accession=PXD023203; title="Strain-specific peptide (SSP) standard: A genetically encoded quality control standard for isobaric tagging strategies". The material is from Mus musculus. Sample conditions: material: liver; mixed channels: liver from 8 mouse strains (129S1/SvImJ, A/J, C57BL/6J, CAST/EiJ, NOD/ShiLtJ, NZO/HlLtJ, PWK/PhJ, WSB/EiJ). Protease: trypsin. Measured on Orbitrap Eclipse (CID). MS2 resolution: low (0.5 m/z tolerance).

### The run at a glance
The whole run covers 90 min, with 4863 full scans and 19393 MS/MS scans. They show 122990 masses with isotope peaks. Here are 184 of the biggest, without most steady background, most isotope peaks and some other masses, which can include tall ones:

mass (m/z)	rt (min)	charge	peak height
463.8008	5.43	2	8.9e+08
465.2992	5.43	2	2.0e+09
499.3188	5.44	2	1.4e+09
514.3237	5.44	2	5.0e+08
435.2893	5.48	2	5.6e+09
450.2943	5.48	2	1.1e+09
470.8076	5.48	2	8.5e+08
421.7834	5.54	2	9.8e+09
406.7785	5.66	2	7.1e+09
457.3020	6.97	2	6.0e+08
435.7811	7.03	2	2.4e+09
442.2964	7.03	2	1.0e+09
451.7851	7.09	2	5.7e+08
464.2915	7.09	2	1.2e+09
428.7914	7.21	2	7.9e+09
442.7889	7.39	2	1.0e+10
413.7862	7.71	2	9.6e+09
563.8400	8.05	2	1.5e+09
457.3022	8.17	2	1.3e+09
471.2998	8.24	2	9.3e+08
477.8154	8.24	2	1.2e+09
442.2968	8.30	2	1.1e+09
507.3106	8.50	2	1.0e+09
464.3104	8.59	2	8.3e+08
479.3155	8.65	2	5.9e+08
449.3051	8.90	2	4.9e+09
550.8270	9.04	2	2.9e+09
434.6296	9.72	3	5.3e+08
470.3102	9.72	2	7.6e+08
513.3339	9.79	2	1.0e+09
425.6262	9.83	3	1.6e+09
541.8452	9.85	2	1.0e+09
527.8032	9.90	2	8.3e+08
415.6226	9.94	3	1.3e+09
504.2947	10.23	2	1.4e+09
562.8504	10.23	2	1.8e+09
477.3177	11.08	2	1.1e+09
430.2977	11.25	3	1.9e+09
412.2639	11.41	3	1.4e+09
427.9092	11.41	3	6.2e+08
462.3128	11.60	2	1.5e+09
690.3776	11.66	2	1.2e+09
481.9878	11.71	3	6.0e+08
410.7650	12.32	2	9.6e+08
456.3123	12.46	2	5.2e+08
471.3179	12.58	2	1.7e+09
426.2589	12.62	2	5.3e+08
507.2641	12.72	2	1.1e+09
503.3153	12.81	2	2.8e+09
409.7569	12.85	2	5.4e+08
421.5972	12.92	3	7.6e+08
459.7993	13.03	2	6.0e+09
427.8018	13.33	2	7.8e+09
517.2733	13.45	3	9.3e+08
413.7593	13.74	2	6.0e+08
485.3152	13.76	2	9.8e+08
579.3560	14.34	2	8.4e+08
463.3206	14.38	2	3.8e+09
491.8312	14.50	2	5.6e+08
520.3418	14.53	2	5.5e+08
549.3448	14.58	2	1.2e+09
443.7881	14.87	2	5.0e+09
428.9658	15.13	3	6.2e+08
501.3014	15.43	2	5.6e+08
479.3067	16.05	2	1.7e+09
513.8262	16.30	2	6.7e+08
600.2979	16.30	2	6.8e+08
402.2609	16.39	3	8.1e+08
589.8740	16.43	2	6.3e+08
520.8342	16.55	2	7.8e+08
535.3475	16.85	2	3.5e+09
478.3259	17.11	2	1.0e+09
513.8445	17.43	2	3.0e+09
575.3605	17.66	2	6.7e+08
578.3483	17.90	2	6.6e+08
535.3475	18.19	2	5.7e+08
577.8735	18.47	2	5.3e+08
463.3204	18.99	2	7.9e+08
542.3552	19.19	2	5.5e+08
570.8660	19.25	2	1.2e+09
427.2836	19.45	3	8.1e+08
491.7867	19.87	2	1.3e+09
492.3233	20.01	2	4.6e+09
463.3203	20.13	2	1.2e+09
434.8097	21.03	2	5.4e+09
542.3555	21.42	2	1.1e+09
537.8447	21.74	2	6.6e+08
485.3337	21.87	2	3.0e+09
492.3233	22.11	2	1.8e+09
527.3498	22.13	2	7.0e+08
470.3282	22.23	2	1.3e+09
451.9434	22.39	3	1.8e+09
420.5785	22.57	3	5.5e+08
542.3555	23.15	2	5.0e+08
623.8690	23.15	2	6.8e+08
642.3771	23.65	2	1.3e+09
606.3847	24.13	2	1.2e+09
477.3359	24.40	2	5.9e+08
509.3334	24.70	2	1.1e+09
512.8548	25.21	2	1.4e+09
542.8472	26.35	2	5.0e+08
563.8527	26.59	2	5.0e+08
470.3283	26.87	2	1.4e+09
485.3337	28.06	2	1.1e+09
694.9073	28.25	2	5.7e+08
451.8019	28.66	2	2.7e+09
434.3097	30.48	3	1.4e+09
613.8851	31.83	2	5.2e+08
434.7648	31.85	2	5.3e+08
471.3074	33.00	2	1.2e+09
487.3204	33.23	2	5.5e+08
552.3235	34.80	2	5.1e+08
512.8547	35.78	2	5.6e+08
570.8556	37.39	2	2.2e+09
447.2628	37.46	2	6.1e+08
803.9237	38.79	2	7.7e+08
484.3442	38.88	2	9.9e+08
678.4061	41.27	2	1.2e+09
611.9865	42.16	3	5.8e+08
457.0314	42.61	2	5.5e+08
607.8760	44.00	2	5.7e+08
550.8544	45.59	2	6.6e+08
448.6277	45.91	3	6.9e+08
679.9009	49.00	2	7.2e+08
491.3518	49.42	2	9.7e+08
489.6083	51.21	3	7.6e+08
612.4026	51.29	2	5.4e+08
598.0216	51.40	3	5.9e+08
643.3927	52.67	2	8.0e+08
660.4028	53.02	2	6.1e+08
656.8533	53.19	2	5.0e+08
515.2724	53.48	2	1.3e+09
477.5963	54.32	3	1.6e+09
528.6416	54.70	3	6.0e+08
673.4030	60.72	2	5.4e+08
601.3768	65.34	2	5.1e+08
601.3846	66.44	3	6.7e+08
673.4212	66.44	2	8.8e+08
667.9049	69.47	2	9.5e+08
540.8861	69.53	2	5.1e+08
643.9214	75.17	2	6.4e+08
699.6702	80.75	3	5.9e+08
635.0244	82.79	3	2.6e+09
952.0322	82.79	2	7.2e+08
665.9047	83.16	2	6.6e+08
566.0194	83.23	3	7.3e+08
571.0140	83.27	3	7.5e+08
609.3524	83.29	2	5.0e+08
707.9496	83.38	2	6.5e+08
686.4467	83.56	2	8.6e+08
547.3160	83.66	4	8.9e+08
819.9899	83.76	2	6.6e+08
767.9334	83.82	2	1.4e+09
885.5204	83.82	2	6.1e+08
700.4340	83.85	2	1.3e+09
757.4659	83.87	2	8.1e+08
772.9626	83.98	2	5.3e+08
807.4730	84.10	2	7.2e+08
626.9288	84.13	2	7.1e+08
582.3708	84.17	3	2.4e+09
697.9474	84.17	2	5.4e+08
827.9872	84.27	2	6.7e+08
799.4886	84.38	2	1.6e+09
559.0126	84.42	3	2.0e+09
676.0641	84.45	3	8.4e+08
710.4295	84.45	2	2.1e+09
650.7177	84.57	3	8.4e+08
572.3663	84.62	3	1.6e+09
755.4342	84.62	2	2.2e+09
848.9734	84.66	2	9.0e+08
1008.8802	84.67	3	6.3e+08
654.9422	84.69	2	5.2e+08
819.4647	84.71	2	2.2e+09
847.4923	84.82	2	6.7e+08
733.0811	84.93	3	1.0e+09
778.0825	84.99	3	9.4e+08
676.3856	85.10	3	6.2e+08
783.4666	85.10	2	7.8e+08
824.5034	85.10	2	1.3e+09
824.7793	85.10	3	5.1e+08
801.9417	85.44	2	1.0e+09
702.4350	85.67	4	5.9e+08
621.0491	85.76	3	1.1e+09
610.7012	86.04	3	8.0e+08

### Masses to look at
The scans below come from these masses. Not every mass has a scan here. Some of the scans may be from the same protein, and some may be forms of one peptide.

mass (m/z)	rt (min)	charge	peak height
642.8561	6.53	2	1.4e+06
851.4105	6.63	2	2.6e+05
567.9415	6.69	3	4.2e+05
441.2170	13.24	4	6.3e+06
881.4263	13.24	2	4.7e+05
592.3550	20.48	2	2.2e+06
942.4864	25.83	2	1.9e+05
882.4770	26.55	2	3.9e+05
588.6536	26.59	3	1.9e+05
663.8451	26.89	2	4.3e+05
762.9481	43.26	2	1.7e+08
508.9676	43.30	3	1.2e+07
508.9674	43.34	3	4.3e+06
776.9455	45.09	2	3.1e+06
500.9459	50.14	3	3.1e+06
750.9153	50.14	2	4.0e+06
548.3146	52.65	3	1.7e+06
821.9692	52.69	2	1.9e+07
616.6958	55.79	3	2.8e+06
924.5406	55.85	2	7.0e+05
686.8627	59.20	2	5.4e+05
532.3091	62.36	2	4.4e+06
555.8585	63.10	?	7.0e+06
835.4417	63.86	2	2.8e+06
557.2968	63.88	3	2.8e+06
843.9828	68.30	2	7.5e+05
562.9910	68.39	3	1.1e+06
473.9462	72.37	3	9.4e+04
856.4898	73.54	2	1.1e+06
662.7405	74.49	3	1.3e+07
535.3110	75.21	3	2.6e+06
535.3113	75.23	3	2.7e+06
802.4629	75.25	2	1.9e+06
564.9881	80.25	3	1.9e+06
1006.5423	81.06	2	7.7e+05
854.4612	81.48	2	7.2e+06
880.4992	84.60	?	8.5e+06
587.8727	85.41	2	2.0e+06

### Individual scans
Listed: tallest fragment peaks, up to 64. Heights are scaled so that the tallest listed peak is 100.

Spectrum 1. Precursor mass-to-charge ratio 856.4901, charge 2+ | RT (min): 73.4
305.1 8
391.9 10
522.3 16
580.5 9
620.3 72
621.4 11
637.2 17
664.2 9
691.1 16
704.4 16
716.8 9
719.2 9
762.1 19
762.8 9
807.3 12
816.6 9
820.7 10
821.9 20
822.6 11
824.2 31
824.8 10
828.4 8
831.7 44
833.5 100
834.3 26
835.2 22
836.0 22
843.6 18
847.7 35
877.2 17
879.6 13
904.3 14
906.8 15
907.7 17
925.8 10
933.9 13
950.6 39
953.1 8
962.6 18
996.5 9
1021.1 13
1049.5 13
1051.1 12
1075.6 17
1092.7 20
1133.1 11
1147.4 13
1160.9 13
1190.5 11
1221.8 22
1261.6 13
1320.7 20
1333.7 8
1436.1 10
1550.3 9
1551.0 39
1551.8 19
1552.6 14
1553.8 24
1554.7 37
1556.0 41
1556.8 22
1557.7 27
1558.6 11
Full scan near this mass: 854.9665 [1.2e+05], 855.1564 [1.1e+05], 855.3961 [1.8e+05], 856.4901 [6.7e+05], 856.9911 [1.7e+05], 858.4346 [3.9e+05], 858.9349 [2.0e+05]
Plausible peptides:
  [+304.2071]-SVEAAAELS[+27.9949]AK[+304.2071] [90%]
Fragment annotation:
y2 522.3
b3 620.3
b3 13C 621.4
b6 833.5
prec-H2O(2+) 847.7
y5 879.6
y6 950.6
b7 962.6
b8 1075.6
y8 1092.7
y9 1221.8
b10 1261.6
y10 1320.7

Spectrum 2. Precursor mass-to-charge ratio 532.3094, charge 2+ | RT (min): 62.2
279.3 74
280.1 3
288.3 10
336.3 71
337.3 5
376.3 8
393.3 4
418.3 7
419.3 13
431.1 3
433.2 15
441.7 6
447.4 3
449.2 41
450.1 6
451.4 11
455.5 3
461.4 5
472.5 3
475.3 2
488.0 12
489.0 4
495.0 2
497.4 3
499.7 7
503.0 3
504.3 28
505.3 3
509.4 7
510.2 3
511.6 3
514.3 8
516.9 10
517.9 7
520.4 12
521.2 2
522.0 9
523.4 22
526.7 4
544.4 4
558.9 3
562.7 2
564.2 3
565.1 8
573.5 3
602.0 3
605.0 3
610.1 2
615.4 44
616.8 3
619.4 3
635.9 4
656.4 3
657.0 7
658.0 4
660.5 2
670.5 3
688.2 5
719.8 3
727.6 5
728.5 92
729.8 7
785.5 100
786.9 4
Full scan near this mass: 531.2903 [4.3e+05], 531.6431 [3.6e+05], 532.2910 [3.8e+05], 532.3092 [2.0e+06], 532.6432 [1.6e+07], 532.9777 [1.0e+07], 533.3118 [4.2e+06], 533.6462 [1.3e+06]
Plausible peptides:
  [+304.2071]-APAAIGPY [98%]
Fragment annotation:
y2 279.3
y3 336.3
b1 376.3
y4 449.2
y4 13C 450.1
y5 520.4
y5 13C 521.2
prec-H2O(2+) 523.4
b3 544.4
b4 615.4
b5 728.5
b6 785.5

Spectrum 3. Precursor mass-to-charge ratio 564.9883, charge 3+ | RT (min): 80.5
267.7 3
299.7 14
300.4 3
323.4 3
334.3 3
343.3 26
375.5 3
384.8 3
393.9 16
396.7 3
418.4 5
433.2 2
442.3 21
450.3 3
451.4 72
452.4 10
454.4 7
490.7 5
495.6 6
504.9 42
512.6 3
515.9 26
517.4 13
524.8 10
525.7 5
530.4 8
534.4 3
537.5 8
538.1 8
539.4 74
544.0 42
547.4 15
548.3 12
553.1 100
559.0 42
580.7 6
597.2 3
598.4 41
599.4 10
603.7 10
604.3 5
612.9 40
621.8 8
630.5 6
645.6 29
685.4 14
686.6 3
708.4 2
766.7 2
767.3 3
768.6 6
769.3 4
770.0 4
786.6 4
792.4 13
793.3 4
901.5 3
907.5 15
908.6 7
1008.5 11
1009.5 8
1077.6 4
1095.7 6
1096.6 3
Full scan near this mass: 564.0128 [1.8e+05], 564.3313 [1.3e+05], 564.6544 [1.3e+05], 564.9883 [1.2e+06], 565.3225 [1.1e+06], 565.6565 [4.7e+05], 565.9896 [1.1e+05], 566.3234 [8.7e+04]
Plausible peptides:
  [+304.2071]-LVQFDTSM[+15.9949]K[+304.2071] [99%]
Fragment annotation:
y2(2+) 299.7
y3(2+) 343.3
y4(2+) 393.9
b1 418.4
y5-H2O(2+) 442.3
y1 451.4
y1 13C 452.4
b5(2+) 454.4
b6(2+) 504.9
y6-H2O(2+) 515.9
b2 517.4
y6(2+) 524.8
b7-H2O(2+) 539.4
prec-H2O(3+) 559.0
y2 598.4
y2 13C 599.4
b8-H2O(2+) 612.9
b8(2+) 621.8
y3 685.4
y3 13C 686.6
y4 786.6
b4 792.4
b4 13C 793.3
y5 901.5
b5 907.5
b5 13C 908.6
b6 1008.5
b6 13C 1009.5
b7-H2O 1077.6
b7 1095.7
b7 13C 1096.6

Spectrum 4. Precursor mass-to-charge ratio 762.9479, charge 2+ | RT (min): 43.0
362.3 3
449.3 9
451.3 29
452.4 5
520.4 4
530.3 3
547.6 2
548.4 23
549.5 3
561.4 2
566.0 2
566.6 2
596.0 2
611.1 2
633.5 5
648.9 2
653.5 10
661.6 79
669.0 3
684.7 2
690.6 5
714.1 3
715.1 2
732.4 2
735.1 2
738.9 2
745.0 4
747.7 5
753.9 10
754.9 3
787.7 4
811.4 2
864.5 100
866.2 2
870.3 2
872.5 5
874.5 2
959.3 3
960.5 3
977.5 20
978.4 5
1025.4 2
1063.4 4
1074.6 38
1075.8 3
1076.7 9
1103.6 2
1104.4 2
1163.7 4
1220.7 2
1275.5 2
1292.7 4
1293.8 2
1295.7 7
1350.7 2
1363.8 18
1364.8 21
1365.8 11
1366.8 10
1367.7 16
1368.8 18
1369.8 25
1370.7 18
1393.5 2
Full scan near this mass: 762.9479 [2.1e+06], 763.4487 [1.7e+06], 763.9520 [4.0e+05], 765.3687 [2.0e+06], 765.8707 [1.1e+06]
Plausible peptides:
  [+304.2071]-GSVLPNSDK[+304.2071] [99%]
Fragment annotation:
b1 362.3
b2 449.3
y1 451.3
y1 13C 452.4
a3 520.4
b3-H2O 530.3
b3 548.4
a4 633.5
y3 653.5
b4 661.6
prec-H2O(2+) 753.9
y5 864.5
b6 872.5
y6-NH3 960.5
y6 977.5
y6 13C 978.4
b8 1074.6
b8 13C 1075.8
y7 1076.7
y8 1163.7

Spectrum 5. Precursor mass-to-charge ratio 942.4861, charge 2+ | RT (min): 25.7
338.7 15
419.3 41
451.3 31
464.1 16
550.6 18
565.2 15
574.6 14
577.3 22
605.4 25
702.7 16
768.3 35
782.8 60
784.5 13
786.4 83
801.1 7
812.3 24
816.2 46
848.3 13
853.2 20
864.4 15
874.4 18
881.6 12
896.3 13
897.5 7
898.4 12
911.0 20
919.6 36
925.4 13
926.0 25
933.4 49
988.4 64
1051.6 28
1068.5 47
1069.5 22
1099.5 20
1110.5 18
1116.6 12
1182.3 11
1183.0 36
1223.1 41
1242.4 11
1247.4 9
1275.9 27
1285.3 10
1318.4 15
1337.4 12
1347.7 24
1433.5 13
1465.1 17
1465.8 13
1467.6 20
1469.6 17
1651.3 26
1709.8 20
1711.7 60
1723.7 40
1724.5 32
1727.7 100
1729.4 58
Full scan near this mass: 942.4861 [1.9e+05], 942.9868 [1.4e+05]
Plausible peptides:
  [+304.2071]-NWYQGDNHNK[+304.2071] [99%]
Fragment annotation:
b1 419.3
y1 451.3
y2 565.2
a2 577.3
b2 605.4
b3 768.3
y4 816.2
b4 896.3
prec-H2O(2+) 933.4
y6 988.4
b6-NH3 1051.6
b6 1068.5
b6 13C 1069.5
y7-NH3 1099.5
y7 1116.6
b7 1182.3
b9 1433.5
y9 1465.8

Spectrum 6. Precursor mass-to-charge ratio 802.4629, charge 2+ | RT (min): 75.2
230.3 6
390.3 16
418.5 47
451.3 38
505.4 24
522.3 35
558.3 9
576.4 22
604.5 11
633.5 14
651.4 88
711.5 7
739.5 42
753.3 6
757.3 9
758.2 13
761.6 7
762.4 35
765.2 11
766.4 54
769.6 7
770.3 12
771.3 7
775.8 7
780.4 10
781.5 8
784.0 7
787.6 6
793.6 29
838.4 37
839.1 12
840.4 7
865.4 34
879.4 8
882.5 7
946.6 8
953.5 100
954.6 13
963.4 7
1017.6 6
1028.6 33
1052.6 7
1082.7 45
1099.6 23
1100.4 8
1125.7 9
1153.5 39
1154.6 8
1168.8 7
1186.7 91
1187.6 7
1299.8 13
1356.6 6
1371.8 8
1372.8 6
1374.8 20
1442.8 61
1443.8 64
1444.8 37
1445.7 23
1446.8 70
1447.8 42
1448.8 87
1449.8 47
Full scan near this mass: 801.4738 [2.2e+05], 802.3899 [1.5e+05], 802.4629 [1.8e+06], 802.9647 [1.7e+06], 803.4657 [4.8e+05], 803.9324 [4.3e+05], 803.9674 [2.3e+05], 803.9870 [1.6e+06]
Plausible peptides:
  [+304.2071]-LSAYVDEAK[+304.2071] [99%]
Fragment annotation:
a1 390.3
b1 418.5
y1 451.3
b2 505.4
y2 522.3
b3-H2O 558.3
b3 576.4
y3-H2O 633.5
y3 651.4
a4 711.5
b4 739.5
y4 766.4
prec-H2O(2+) 793.6
b5 838.4
y5 865.4
b6 953.5
b6 13C 954.6
y6 1028.6
b7 1082.7
y7 1099.6
a8 1125.7
b8 1153.5
b8 13C 1154.6
y8-H2O 1168.8
y8 1186.7
y8 13C 1187.6

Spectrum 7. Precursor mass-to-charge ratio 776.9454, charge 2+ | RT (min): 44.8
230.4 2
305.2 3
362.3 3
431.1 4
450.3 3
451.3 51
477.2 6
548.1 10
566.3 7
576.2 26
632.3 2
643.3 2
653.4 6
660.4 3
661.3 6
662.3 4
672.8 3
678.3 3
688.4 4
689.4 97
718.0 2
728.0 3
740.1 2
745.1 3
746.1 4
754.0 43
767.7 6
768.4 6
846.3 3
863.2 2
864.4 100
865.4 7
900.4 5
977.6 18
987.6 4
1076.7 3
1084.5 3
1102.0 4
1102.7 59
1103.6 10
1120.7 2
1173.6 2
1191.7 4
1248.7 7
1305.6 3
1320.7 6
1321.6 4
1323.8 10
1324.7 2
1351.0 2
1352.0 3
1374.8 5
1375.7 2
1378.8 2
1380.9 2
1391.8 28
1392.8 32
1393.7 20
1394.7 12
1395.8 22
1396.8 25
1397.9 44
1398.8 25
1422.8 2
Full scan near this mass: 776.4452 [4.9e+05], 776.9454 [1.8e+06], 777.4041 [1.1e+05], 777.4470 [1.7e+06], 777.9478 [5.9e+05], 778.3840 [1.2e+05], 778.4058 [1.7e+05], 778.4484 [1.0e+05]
Relative to scan 4, the neutral mass is about 27.99 Da heavier. Shared peaks include scan 4's b1, y1, y3, y5, y6 and y7. Moved by the same mass: scan 4's b2 to 477.2, b3 to 576.2, b4 to 689.4, b6 to 900.4, b8 to 1102.7.
Plausible peptides:
  [+304.2071]-GS[+27.9949]VLPNSDK[+304.2071] [90%]
Fragment annotation:
b1 362.3
y1 451.3
b2 477.2
a3 or y2-H2O 548.1
y2 566.3
b3 576.2
y3 653.4
b4 689.4
y5 864.4
y5 13C 865.4
b6 900.4
y6 977.6
b7 987.6
y7 1076.7
b8-H2O 1084.5
b8 1102.7
b8 13C 1103.6
y8-H2O 1173.6
y8 1191.7

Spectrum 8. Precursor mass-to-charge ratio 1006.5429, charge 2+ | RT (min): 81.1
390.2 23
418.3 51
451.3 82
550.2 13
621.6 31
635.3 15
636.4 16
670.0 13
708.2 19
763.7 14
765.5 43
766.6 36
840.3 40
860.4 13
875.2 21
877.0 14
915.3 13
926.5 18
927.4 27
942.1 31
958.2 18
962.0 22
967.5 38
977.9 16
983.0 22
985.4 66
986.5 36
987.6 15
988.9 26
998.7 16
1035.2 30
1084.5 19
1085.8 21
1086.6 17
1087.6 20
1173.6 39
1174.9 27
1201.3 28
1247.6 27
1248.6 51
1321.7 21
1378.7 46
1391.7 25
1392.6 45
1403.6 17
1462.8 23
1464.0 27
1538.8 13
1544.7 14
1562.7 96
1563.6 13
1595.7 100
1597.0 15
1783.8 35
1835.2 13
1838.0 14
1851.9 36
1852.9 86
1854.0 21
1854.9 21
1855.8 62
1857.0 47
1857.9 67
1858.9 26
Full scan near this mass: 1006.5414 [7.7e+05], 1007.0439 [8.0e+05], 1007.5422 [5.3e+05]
Plausible peptides:
  [+304.2071]-IGC[+57.0215]GFSTGYGSAVK[+304.2071] [99%]
Fragment annotation:
a1 390.2
b1 418.3
y1 451.3
b3 635.3
y5 765.5
b6 926.5
y7 985.4
y7 13C 986.5
b8 1084.5
y8 1086.6
y9 1173.6
b9 1247.6
b11 1391.7
b12 1462.8

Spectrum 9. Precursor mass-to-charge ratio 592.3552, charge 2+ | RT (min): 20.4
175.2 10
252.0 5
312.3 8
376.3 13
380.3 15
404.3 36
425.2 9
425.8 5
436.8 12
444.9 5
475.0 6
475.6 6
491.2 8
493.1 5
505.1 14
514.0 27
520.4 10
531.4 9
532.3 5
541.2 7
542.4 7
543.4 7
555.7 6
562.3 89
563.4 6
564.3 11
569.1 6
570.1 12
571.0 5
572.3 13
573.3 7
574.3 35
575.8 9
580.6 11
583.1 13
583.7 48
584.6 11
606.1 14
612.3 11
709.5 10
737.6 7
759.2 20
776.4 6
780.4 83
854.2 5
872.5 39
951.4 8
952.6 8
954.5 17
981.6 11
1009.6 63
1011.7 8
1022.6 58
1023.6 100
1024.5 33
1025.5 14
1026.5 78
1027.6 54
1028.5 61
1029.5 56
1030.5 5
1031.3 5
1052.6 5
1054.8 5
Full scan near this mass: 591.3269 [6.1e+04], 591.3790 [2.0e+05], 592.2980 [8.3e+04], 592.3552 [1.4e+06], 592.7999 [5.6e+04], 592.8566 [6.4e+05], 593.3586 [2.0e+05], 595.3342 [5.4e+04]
Plausible peptides:
  [+304.2071]-VAHFIHR [99%]
Fragment annotation:
y1 175.2
y2 312.3
a1 376.3
b4(2+) 380.3
b1 404.3
y3 425.2
b5(2+) 436.8
y4 572.3
y4 13C 573.3
prec-H2O(2+) 583.7
b3 612.3
y5 709.5
y6 780.4
b5 872.5
a6 981.6
b6 1009.6

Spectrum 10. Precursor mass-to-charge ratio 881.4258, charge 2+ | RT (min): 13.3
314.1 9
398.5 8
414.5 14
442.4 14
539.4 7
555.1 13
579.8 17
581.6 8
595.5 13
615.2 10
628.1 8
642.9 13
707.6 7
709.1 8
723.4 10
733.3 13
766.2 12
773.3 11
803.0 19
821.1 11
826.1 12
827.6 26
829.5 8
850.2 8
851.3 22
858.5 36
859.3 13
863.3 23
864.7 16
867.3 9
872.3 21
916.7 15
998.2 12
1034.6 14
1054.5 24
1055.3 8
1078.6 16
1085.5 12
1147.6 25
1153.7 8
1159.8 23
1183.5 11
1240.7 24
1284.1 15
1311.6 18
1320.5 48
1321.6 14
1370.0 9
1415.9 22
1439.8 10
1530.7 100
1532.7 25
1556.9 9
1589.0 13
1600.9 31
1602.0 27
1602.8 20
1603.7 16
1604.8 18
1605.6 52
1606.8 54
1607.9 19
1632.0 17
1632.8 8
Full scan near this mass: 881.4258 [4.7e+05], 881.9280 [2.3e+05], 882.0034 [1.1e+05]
Plausible peptides:
  [+304.2071]-HHEYYLHMDGR [98%]
Fragment annotation:
a1 414.5
b1 442.4
y5 615.2
b7(2+) 642.9
b5 1034.6
y8 1054.5
y8 13C 1055.3
b6 1147.6
y9 1183.5
y10 1320.5
y10 13C 1321.6
b8 1415.9
b9 1530.7

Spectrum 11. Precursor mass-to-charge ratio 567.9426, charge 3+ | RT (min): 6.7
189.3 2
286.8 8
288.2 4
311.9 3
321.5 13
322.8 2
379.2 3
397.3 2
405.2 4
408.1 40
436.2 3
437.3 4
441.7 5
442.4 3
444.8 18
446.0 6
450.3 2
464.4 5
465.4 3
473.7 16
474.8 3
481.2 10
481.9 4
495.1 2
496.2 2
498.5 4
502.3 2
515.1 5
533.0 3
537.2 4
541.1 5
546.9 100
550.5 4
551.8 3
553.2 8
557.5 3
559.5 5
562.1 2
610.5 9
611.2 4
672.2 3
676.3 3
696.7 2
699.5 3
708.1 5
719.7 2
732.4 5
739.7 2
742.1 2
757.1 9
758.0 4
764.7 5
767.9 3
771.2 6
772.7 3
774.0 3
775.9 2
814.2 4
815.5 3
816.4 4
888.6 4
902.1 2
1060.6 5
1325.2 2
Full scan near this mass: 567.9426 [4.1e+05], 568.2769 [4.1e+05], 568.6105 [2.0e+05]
Plausible peptides:
  [+304.2071]-HEAGDMM[+15.9949]GGHAIR [90%]
  [+304.2071]-HEAGDM[+15.9949]MGGHAIR [10%]
The peaks do not settle the modification site.
Fragment annotation for the first candidate:
y2 288.2
b3(2+) 321.5
y7(2+) 379.2
b5(2+) 408.1
y8(2+) 444.8
b6(2+) 473.7
y4 496.2
y9(2+) 502.3
b7(2+) 546.9
y5 553.2
y6 610.5
b10(2+) 672.2
y7 757.1
y7 13C 758.0
b5 814.2

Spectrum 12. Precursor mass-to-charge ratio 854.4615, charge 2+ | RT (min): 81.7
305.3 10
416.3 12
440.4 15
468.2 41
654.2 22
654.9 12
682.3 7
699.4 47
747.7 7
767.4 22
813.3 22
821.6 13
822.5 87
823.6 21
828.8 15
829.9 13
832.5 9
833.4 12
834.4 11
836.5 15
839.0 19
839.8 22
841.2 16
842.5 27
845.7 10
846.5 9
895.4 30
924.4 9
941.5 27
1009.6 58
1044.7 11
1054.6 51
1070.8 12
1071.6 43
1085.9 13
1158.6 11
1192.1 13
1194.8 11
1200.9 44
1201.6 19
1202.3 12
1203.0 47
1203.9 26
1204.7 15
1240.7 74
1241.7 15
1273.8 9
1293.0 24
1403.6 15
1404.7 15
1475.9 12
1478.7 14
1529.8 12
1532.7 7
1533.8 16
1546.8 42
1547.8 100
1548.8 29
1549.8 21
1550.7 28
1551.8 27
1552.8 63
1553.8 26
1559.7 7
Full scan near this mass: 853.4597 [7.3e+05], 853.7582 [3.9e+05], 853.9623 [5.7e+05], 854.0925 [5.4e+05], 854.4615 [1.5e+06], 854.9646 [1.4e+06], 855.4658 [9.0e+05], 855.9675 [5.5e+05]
Plausible peptides: no reliable match

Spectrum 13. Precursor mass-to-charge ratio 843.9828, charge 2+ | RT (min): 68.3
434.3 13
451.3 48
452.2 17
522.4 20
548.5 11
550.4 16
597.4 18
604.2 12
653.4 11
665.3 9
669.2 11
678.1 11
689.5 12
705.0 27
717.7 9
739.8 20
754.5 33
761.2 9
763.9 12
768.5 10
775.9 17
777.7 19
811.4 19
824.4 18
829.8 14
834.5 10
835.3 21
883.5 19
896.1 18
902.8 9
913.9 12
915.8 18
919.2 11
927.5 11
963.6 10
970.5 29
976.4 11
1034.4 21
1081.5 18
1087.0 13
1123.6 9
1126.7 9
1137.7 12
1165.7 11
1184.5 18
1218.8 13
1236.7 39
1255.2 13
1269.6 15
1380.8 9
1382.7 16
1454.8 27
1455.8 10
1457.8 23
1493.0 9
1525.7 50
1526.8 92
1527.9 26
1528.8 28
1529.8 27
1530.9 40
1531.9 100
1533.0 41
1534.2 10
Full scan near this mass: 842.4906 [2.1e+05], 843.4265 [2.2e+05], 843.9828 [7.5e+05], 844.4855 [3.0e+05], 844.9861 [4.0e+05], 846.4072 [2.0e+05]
Plausible peptides:
  [+304.2071]-PTTLSETMAK[+304.2071] [99%]
Fragment annotation:
y1-NH3 434.3
y1 451.3
y1 13C 452.2
y2 522.4
b3 604.2
y3 653.4
a4 689.5
y4 754.5
prec-H2O(2+) 835.3
y5 883.5
y6 970.5
b8 1165.7
b9 1236.7

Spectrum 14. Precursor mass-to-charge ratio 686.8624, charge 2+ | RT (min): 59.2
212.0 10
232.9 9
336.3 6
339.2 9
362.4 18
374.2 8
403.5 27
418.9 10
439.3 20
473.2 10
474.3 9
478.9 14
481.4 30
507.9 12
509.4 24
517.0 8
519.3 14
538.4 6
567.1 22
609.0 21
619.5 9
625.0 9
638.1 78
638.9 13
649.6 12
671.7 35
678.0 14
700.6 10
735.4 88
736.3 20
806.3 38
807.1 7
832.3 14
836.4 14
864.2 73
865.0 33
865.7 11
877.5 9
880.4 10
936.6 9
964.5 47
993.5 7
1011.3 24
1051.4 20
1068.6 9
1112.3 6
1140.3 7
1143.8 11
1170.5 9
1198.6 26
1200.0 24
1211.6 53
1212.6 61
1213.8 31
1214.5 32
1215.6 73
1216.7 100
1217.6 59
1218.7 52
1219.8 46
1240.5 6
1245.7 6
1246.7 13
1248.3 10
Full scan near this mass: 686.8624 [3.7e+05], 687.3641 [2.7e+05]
Plausible peptides:
  [+304.2071]-GFPEAASSFR [99%]
Fragment annotation:
a2 481.4
b2 509.4
y5 567.1
y6 638.1
prec-H2O(2+) 678.0
b4 735.4
b4 13C 736.3
b5 806.3
y8 864.2
b6 877.5
b7 964.5
y9-H2O 993.5
y9 1011.3
b8 1051.4
b9 1198.6

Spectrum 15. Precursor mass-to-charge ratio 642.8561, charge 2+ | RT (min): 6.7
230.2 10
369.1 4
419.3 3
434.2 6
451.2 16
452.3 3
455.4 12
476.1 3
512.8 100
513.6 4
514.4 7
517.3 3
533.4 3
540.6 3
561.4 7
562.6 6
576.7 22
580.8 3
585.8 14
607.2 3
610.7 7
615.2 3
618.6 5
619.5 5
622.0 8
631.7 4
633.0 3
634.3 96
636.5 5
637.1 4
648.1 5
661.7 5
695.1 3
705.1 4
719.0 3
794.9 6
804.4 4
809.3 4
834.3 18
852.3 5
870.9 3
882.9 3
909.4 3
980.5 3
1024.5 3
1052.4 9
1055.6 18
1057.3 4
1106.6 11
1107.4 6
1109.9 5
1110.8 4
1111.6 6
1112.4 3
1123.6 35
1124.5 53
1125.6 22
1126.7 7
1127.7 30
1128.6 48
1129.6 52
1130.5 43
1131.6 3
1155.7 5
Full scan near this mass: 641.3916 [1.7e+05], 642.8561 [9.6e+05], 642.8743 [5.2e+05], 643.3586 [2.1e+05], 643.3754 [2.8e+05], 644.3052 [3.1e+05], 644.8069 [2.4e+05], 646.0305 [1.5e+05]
Plausible peptides:
  [+304.2071]-NGGDGEK[+304.2071] [98%]
Fragment annotation:
b1 419.3
y1 451.2
y1 13C 452.3
b2 476.1
b3 533.4
y3-H2O 619.5
prec-H2O(2+) 634.3
b6 834.3

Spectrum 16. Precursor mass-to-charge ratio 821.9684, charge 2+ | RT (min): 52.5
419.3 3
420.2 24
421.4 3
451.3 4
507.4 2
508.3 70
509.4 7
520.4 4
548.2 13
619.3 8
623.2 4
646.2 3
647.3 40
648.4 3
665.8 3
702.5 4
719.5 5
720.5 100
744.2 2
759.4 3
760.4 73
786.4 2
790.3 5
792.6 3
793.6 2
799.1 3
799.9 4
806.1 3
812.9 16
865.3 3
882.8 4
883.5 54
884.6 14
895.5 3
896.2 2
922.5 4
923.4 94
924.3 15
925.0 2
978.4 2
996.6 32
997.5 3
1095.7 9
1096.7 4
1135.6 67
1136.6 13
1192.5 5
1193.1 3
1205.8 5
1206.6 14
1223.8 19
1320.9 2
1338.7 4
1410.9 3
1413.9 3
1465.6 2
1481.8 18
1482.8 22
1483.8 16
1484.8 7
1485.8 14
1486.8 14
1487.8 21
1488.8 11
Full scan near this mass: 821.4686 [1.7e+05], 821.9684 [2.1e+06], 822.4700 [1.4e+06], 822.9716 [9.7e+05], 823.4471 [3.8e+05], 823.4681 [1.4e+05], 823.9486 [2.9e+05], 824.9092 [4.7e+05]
Plausible peptides:
  [+304.2071]-DQVIYPDGK[+304.2071] [99%]
Fragment annotation:
b1 420.2
b1 13C 421.4
y1 451.3
y2 508.3
y2 13C 509.4
a2 520.4
b2 548.2
a3 619.3
y3 623.2
b3 647.3
b3 13C 648.4
y4-H2O 702.5
y4 720.5
b4 760.4
prec-H2O(2+) 812.9
y5 883.5
y5 13C 884.6
a5 895.5
b5 923.4
b5 13C 924.3
y6 996.6
y6 13C 997.5
y7 1095.7
y7 13C 1096.7
b7 1135.6
b7 13C 1136.6
b8 1192.5
y8-H2O 1205.8
y8-NH3 1206.6
y8 1223.8

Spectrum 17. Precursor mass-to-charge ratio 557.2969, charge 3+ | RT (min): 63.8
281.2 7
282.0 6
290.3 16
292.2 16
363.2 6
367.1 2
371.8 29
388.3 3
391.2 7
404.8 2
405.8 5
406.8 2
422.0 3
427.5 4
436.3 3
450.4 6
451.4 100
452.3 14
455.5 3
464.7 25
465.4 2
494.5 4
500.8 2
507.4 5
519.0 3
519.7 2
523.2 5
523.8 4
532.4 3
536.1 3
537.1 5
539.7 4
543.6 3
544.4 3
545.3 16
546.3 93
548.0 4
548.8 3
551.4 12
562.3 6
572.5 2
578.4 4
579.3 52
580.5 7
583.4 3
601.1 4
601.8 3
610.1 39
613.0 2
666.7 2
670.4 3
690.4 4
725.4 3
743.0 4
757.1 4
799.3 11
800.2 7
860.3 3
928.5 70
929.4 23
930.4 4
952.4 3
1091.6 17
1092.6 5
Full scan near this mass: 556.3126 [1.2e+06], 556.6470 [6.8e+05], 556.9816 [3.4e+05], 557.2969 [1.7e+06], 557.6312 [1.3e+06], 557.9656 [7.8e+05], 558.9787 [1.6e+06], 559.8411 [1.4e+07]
Plausible peptides:
  [+304.2071]-MFSEEYQK[+304.2071] [99%]
Fragment annotation:
y2(2+) 290.3
b2(2+) 292.2
y3(2+) 371.8
y1 451.4
y1 13C 452.3
b5(2+) 464.7
y5(2+) 500.8
b6(2+) 546.3
prec-H2O(3+) 551.4
y2 579.3
y2 13C 580.5
b2 583.4
b7(2+) 610.1
b3 670.4
b4 799.3
b5 928.5
b5 13C 929.4
b6 1091.6
b6 13C 1092.6

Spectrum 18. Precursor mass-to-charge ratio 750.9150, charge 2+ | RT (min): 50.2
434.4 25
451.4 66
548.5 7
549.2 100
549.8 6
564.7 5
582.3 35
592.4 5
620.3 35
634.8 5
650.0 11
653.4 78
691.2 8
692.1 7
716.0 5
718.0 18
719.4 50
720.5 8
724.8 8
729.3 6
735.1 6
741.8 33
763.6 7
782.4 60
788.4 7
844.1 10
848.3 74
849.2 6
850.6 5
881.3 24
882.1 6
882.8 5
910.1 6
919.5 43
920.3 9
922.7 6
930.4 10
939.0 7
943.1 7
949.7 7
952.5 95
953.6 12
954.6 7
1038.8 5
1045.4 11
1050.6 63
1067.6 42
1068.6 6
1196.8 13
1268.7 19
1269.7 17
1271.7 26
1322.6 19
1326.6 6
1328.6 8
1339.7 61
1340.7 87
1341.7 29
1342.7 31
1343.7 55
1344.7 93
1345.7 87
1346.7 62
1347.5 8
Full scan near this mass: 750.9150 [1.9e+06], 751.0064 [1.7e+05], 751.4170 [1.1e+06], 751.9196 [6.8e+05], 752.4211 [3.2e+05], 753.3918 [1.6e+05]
Plausible peptides:
  [+304.2071]-EDAVEAMK[+304.2071] [99%]
Fragment annotation:
b1 or y1-NH3 434.4
y1 451.4
b2 549.2
y2 582.3
a3 592.4
b3 620.3
y3 653.4
b4 719.4
b4 13C 720.5
prec-H2O(2+) 741.8
y4 782.4
b5 848.3
b5 13C 849.2
y5 881.3
b6 919.5
b6 13C 920.3
y6 952.5
y6 13C 953.6
b7 1050.6
y7 1067.6
y7 13C 1068.6

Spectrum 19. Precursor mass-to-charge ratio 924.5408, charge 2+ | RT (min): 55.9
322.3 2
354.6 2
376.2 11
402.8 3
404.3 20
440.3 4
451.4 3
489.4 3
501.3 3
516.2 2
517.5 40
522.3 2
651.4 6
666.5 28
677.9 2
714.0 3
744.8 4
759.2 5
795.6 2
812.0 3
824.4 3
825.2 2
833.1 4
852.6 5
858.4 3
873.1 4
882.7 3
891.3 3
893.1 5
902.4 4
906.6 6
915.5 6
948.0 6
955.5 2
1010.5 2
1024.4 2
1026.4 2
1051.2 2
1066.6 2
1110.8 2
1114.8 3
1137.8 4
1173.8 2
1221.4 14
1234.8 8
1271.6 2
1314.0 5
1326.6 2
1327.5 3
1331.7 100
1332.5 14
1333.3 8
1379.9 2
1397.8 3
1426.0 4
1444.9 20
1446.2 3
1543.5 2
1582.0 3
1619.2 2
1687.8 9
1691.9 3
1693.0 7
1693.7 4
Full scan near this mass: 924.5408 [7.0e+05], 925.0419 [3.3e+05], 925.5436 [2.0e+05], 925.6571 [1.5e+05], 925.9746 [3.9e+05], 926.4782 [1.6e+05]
Plausible peptides:
  [+304.2071]-VIPPAGQTEEAK[+304.2071] [99%]
Fragment annotation:
a1 376.2
b1 404.3
y1 451.4
a2 489.4
b2 517.5
y3 651.4
y10(2+) 666.5
y7 1066.6
y8 1137.8
y9 1234.8
y10-H2O 1314.0
y10 1331.7
y10 13C 1332.5
b11-H2O 1379.9
b11 1397.8
y11 1444.9

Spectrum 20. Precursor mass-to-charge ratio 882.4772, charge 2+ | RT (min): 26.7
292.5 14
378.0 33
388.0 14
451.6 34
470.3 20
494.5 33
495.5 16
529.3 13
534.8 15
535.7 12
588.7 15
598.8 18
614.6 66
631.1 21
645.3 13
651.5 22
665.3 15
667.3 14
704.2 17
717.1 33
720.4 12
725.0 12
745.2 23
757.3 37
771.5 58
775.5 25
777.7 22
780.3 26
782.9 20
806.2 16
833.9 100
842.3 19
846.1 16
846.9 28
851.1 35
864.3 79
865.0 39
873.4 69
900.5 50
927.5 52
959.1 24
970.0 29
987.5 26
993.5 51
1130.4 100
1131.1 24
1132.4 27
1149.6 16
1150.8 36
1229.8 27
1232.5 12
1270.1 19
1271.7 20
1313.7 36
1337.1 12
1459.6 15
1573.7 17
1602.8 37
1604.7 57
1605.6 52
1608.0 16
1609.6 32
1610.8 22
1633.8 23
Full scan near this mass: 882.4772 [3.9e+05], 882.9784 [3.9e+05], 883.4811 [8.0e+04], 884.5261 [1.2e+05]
Plausible peptides:
  [+304.2071]-TEVHESYYK[+304.2071] [99%]
Fragment annotation:
y1 451.6
b6(2+) 494.5
y2 614.6
b4 771.5
y4 864.3
prec-H2O(2+) 873.4
b5 900.5
b6 987.5
y5 993.5
y6 1130.4
b7 1150.8
y7 1229.8
b8 1313.7

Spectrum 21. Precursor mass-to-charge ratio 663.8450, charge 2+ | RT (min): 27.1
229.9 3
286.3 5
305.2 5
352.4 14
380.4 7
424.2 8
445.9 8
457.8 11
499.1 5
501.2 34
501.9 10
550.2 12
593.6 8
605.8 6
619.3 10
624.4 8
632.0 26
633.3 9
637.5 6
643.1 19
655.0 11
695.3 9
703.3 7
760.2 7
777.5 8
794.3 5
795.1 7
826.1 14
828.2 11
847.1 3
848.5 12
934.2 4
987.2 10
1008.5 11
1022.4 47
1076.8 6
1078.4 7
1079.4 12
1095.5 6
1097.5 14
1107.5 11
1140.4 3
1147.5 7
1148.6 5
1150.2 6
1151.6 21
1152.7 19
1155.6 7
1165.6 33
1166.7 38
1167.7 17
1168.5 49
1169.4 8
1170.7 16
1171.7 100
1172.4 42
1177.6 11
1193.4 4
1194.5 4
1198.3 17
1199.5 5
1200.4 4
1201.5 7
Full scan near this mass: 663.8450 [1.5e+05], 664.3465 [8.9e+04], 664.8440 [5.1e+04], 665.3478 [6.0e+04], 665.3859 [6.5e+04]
Plausible peptides:
  [+304.2071]-PVMAGSSSMR [90%]
Fragment annotation:
b2 501.2
y5-NH3 550.2
b3 632.0
prec-H2O(2+) 655.0
y7 695.3
b4 703.3
b5 760.2
y8 826.1
b6 847.1
b7 934.2

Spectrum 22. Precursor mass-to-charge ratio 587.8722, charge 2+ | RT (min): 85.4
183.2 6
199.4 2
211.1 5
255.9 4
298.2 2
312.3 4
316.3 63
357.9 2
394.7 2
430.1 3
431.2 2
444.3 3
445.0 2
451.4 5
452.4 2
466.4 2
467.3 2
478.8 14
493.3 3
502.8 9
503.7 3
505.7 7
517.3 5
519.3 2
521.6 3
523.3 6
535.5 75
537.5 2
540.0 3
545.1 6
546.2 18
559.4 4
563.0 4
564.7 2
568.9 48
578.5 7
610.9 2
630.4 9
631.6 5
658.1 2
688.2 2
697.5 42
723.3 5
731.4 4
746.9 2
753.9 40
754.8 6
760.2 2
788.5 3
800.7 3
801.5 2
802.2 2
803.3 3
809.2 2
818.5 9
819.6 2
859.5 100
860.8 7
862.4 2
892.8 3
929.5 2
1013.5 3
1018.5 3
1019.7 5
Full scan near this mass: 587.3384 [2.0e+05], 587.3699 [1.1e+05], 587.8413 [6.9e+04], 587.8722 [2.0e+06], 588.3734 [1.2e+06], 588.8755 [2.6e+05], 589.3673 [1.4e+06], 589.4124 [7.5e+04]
Plausible peptides:
  [+304.2071]-LVITGAPIS [99%]
Fragment annotation:
y3-H2O 298.2
y5 444.3
b2 517.3
y6 545.1
b3 630.4
b4 731.4
b5 788.5
b6 859.5

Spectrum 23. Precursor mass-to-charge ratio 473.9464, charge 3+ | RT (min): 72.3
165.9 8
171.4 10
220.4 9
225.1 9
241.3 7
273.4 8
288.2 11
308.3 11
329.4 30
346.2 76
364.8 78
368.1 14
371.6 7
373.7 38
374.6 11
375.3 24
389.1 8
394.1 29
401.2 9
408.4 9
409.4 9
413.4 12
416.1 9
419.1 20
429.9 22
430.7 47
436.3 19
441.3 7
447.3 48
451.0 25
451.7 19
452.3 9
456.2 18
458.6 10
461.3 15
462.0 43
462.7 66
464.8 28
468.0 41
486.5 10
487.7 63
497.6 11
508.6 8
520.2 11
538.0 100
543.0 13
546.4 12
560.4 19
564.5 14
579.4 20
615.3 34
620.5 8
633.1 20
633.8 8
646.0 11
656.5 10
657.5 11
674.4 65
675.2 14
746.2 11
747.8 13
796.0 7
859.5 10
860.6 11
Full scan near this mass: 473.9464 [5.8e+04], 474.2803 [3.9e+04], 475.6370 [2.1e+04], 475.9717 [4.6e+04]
Plausible peptides:
  [+304.2071]-LQSLNLTGNR [99%]
Fragment annotation:
y3 346.2
y7(2+) 394.1
b5(2+) 430.7
y4 447.3
prec-H2O(3+) 468.0
b6(2+) 487.7
b7(2+) 538.0
b2 546.4
y5 560.4
b3-H2O 615.3
y6 674.4
y6 13C 675.2
b5 860.6

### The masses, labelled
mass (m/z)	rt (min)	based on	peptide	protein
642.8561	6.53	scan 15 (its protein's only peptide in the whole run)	[+304.2071]-NGGDGEK[+304.2071]	Usp9x (rests on one peptide)
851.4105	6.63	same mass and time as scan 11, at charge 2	[+304.2071]-HEAGDMM[+15.9949]GGHAIR (site uncertain)	Ctsb
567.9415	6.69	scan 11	[+304.2071]-HEAGDMM[+15.9949]GGHAIR (site uncertain)	Ctsb
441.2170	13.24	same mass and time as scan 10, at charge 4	[+304.2071]-HHEYYLHMDGR	Abcd3
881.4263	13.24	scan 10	[+304.2071]-HHEYYLHMDGR	Abcd3
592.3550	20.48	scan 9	[+304.2071]-VAHFIHR	Shmt1
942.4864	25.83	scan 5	[+304.2071]-NWYQGDNHNK[+304.2071]	Slc25a1
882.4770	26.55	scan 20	[+304.2071]-TEVHESYYK[+304.2071]	Acox1
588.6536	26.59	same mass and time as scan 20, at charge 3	[+304.2071]-TEVHESYYK[+304.2071]	Acox1
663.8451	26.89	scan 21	[+304.2071]-PVMAGSSSMR	Vwa5a
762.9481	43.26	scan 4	[+304.2071]-GSVLPNSDK[+304.2071]	Scp2
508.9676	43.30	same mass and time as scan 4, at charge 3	[+304.2071]-GSVLPNSDK[+304.2071]	Scp2
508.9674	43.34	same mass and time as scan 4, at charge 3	[+304.2071]-GSVLPNSDK[+304.2071]	Scp2
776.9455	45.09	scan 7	[+304.2071]-GS[+27.9949]VLPNSDK[+304.2071]	Scp2
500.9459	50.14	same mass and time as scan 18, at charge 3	[+304.2071]-EDAVEAMK[+304.2071]	A1cf
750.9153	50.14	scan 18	[+304.2071]-EDAVEAMK[+304.2071]	A1cf
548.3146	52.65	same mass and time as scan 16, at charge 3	[+304.2071]-DQVIYPDGK[+304.2071]	Abcd3
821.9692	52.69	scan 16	[+304.2071]-DQVIYPDGK[+304.2071]	Abcd3
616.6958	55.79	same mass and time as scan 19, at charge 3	[+304.2071]-VIPPAGQTEEAK[+304.2071]	Hyou1
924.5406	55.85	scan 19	[+304.2071]-VIPPAGQTEEAK[+304.2071]	Hyou1
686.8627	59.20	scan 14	[+304.2071]-GFPEAASSFR	Scp2
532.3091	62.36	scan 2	[+304.2071]-APAAIGPY	Rida
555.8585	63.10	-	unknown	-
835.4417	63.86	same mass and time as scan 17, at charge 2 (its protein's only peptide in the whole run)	[+304.2071]-MFSEEYQK[+304.2071]	Gusb (rests on one peptide)
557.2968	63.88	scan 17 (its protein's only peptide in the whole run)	[+304.2071]-MFSEEYQK[+304.2071]	Gusb (rests on one peptide)
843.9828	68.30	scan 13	[+304.2071]-PTTLSETMAK[+304.2071]	Ugt2b34
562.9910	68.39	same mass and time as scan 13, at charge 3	[+304.2071]-PTTLSETMAK[+304.2071]	Ugt2b34
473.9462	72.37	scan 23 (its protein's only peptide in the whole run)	[+304.2071]-LQSLNLTGNR	Lrrc47 (rests on one peptide)
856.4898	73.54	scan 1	[+304.2071]-SVEAAAELS[+27.9949]AK[+304.2071]	Ptms
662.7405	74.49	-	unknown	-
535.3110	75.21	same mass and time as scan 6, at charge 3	[+304.2071]-LSAYVDEAK[+304.2071]	A1cf
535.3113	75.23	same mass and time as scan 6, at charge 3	[+304.2071]-LSAYVDEAK[+304.2071]	A1cf
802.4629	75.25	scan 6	[+304.2071]-LSAYVDEAK[+304.2071]	A1cf
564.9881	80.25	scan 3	[+304.2071]-LVQFDTSM[+15.9949]K[+304.2071]	Mtarc2
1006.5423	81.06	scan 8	[+304.2071]-IGC[+57.0215]GFSTGYGSAVK[+304.2071]	Adh1
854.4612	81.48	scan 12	unknown	-
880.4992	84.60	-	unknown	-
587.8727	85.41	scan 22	[+304.2071]-LVITGAPIS	Abcb11

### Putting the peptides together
- Scans 4, 7 and 14: 2 peptides of Sterol carrier protein 2 (Scp2, P32020). These scans cover residues 406-415 and 483-491 of its 547 residues.
- Scans 6 and 18: 2 peptides of APOBEC1 complementation factor (A1cf, Q5YD48). These scans cover residues 277-284 and 503-511 of its 595 residues.
- Scans 10 and 16: 2 peptides of ATP-binding cassette sub-family D member 3 (Abcd3, P55096). These scans cover residues 521-529 and 632-642 of its 659 residues.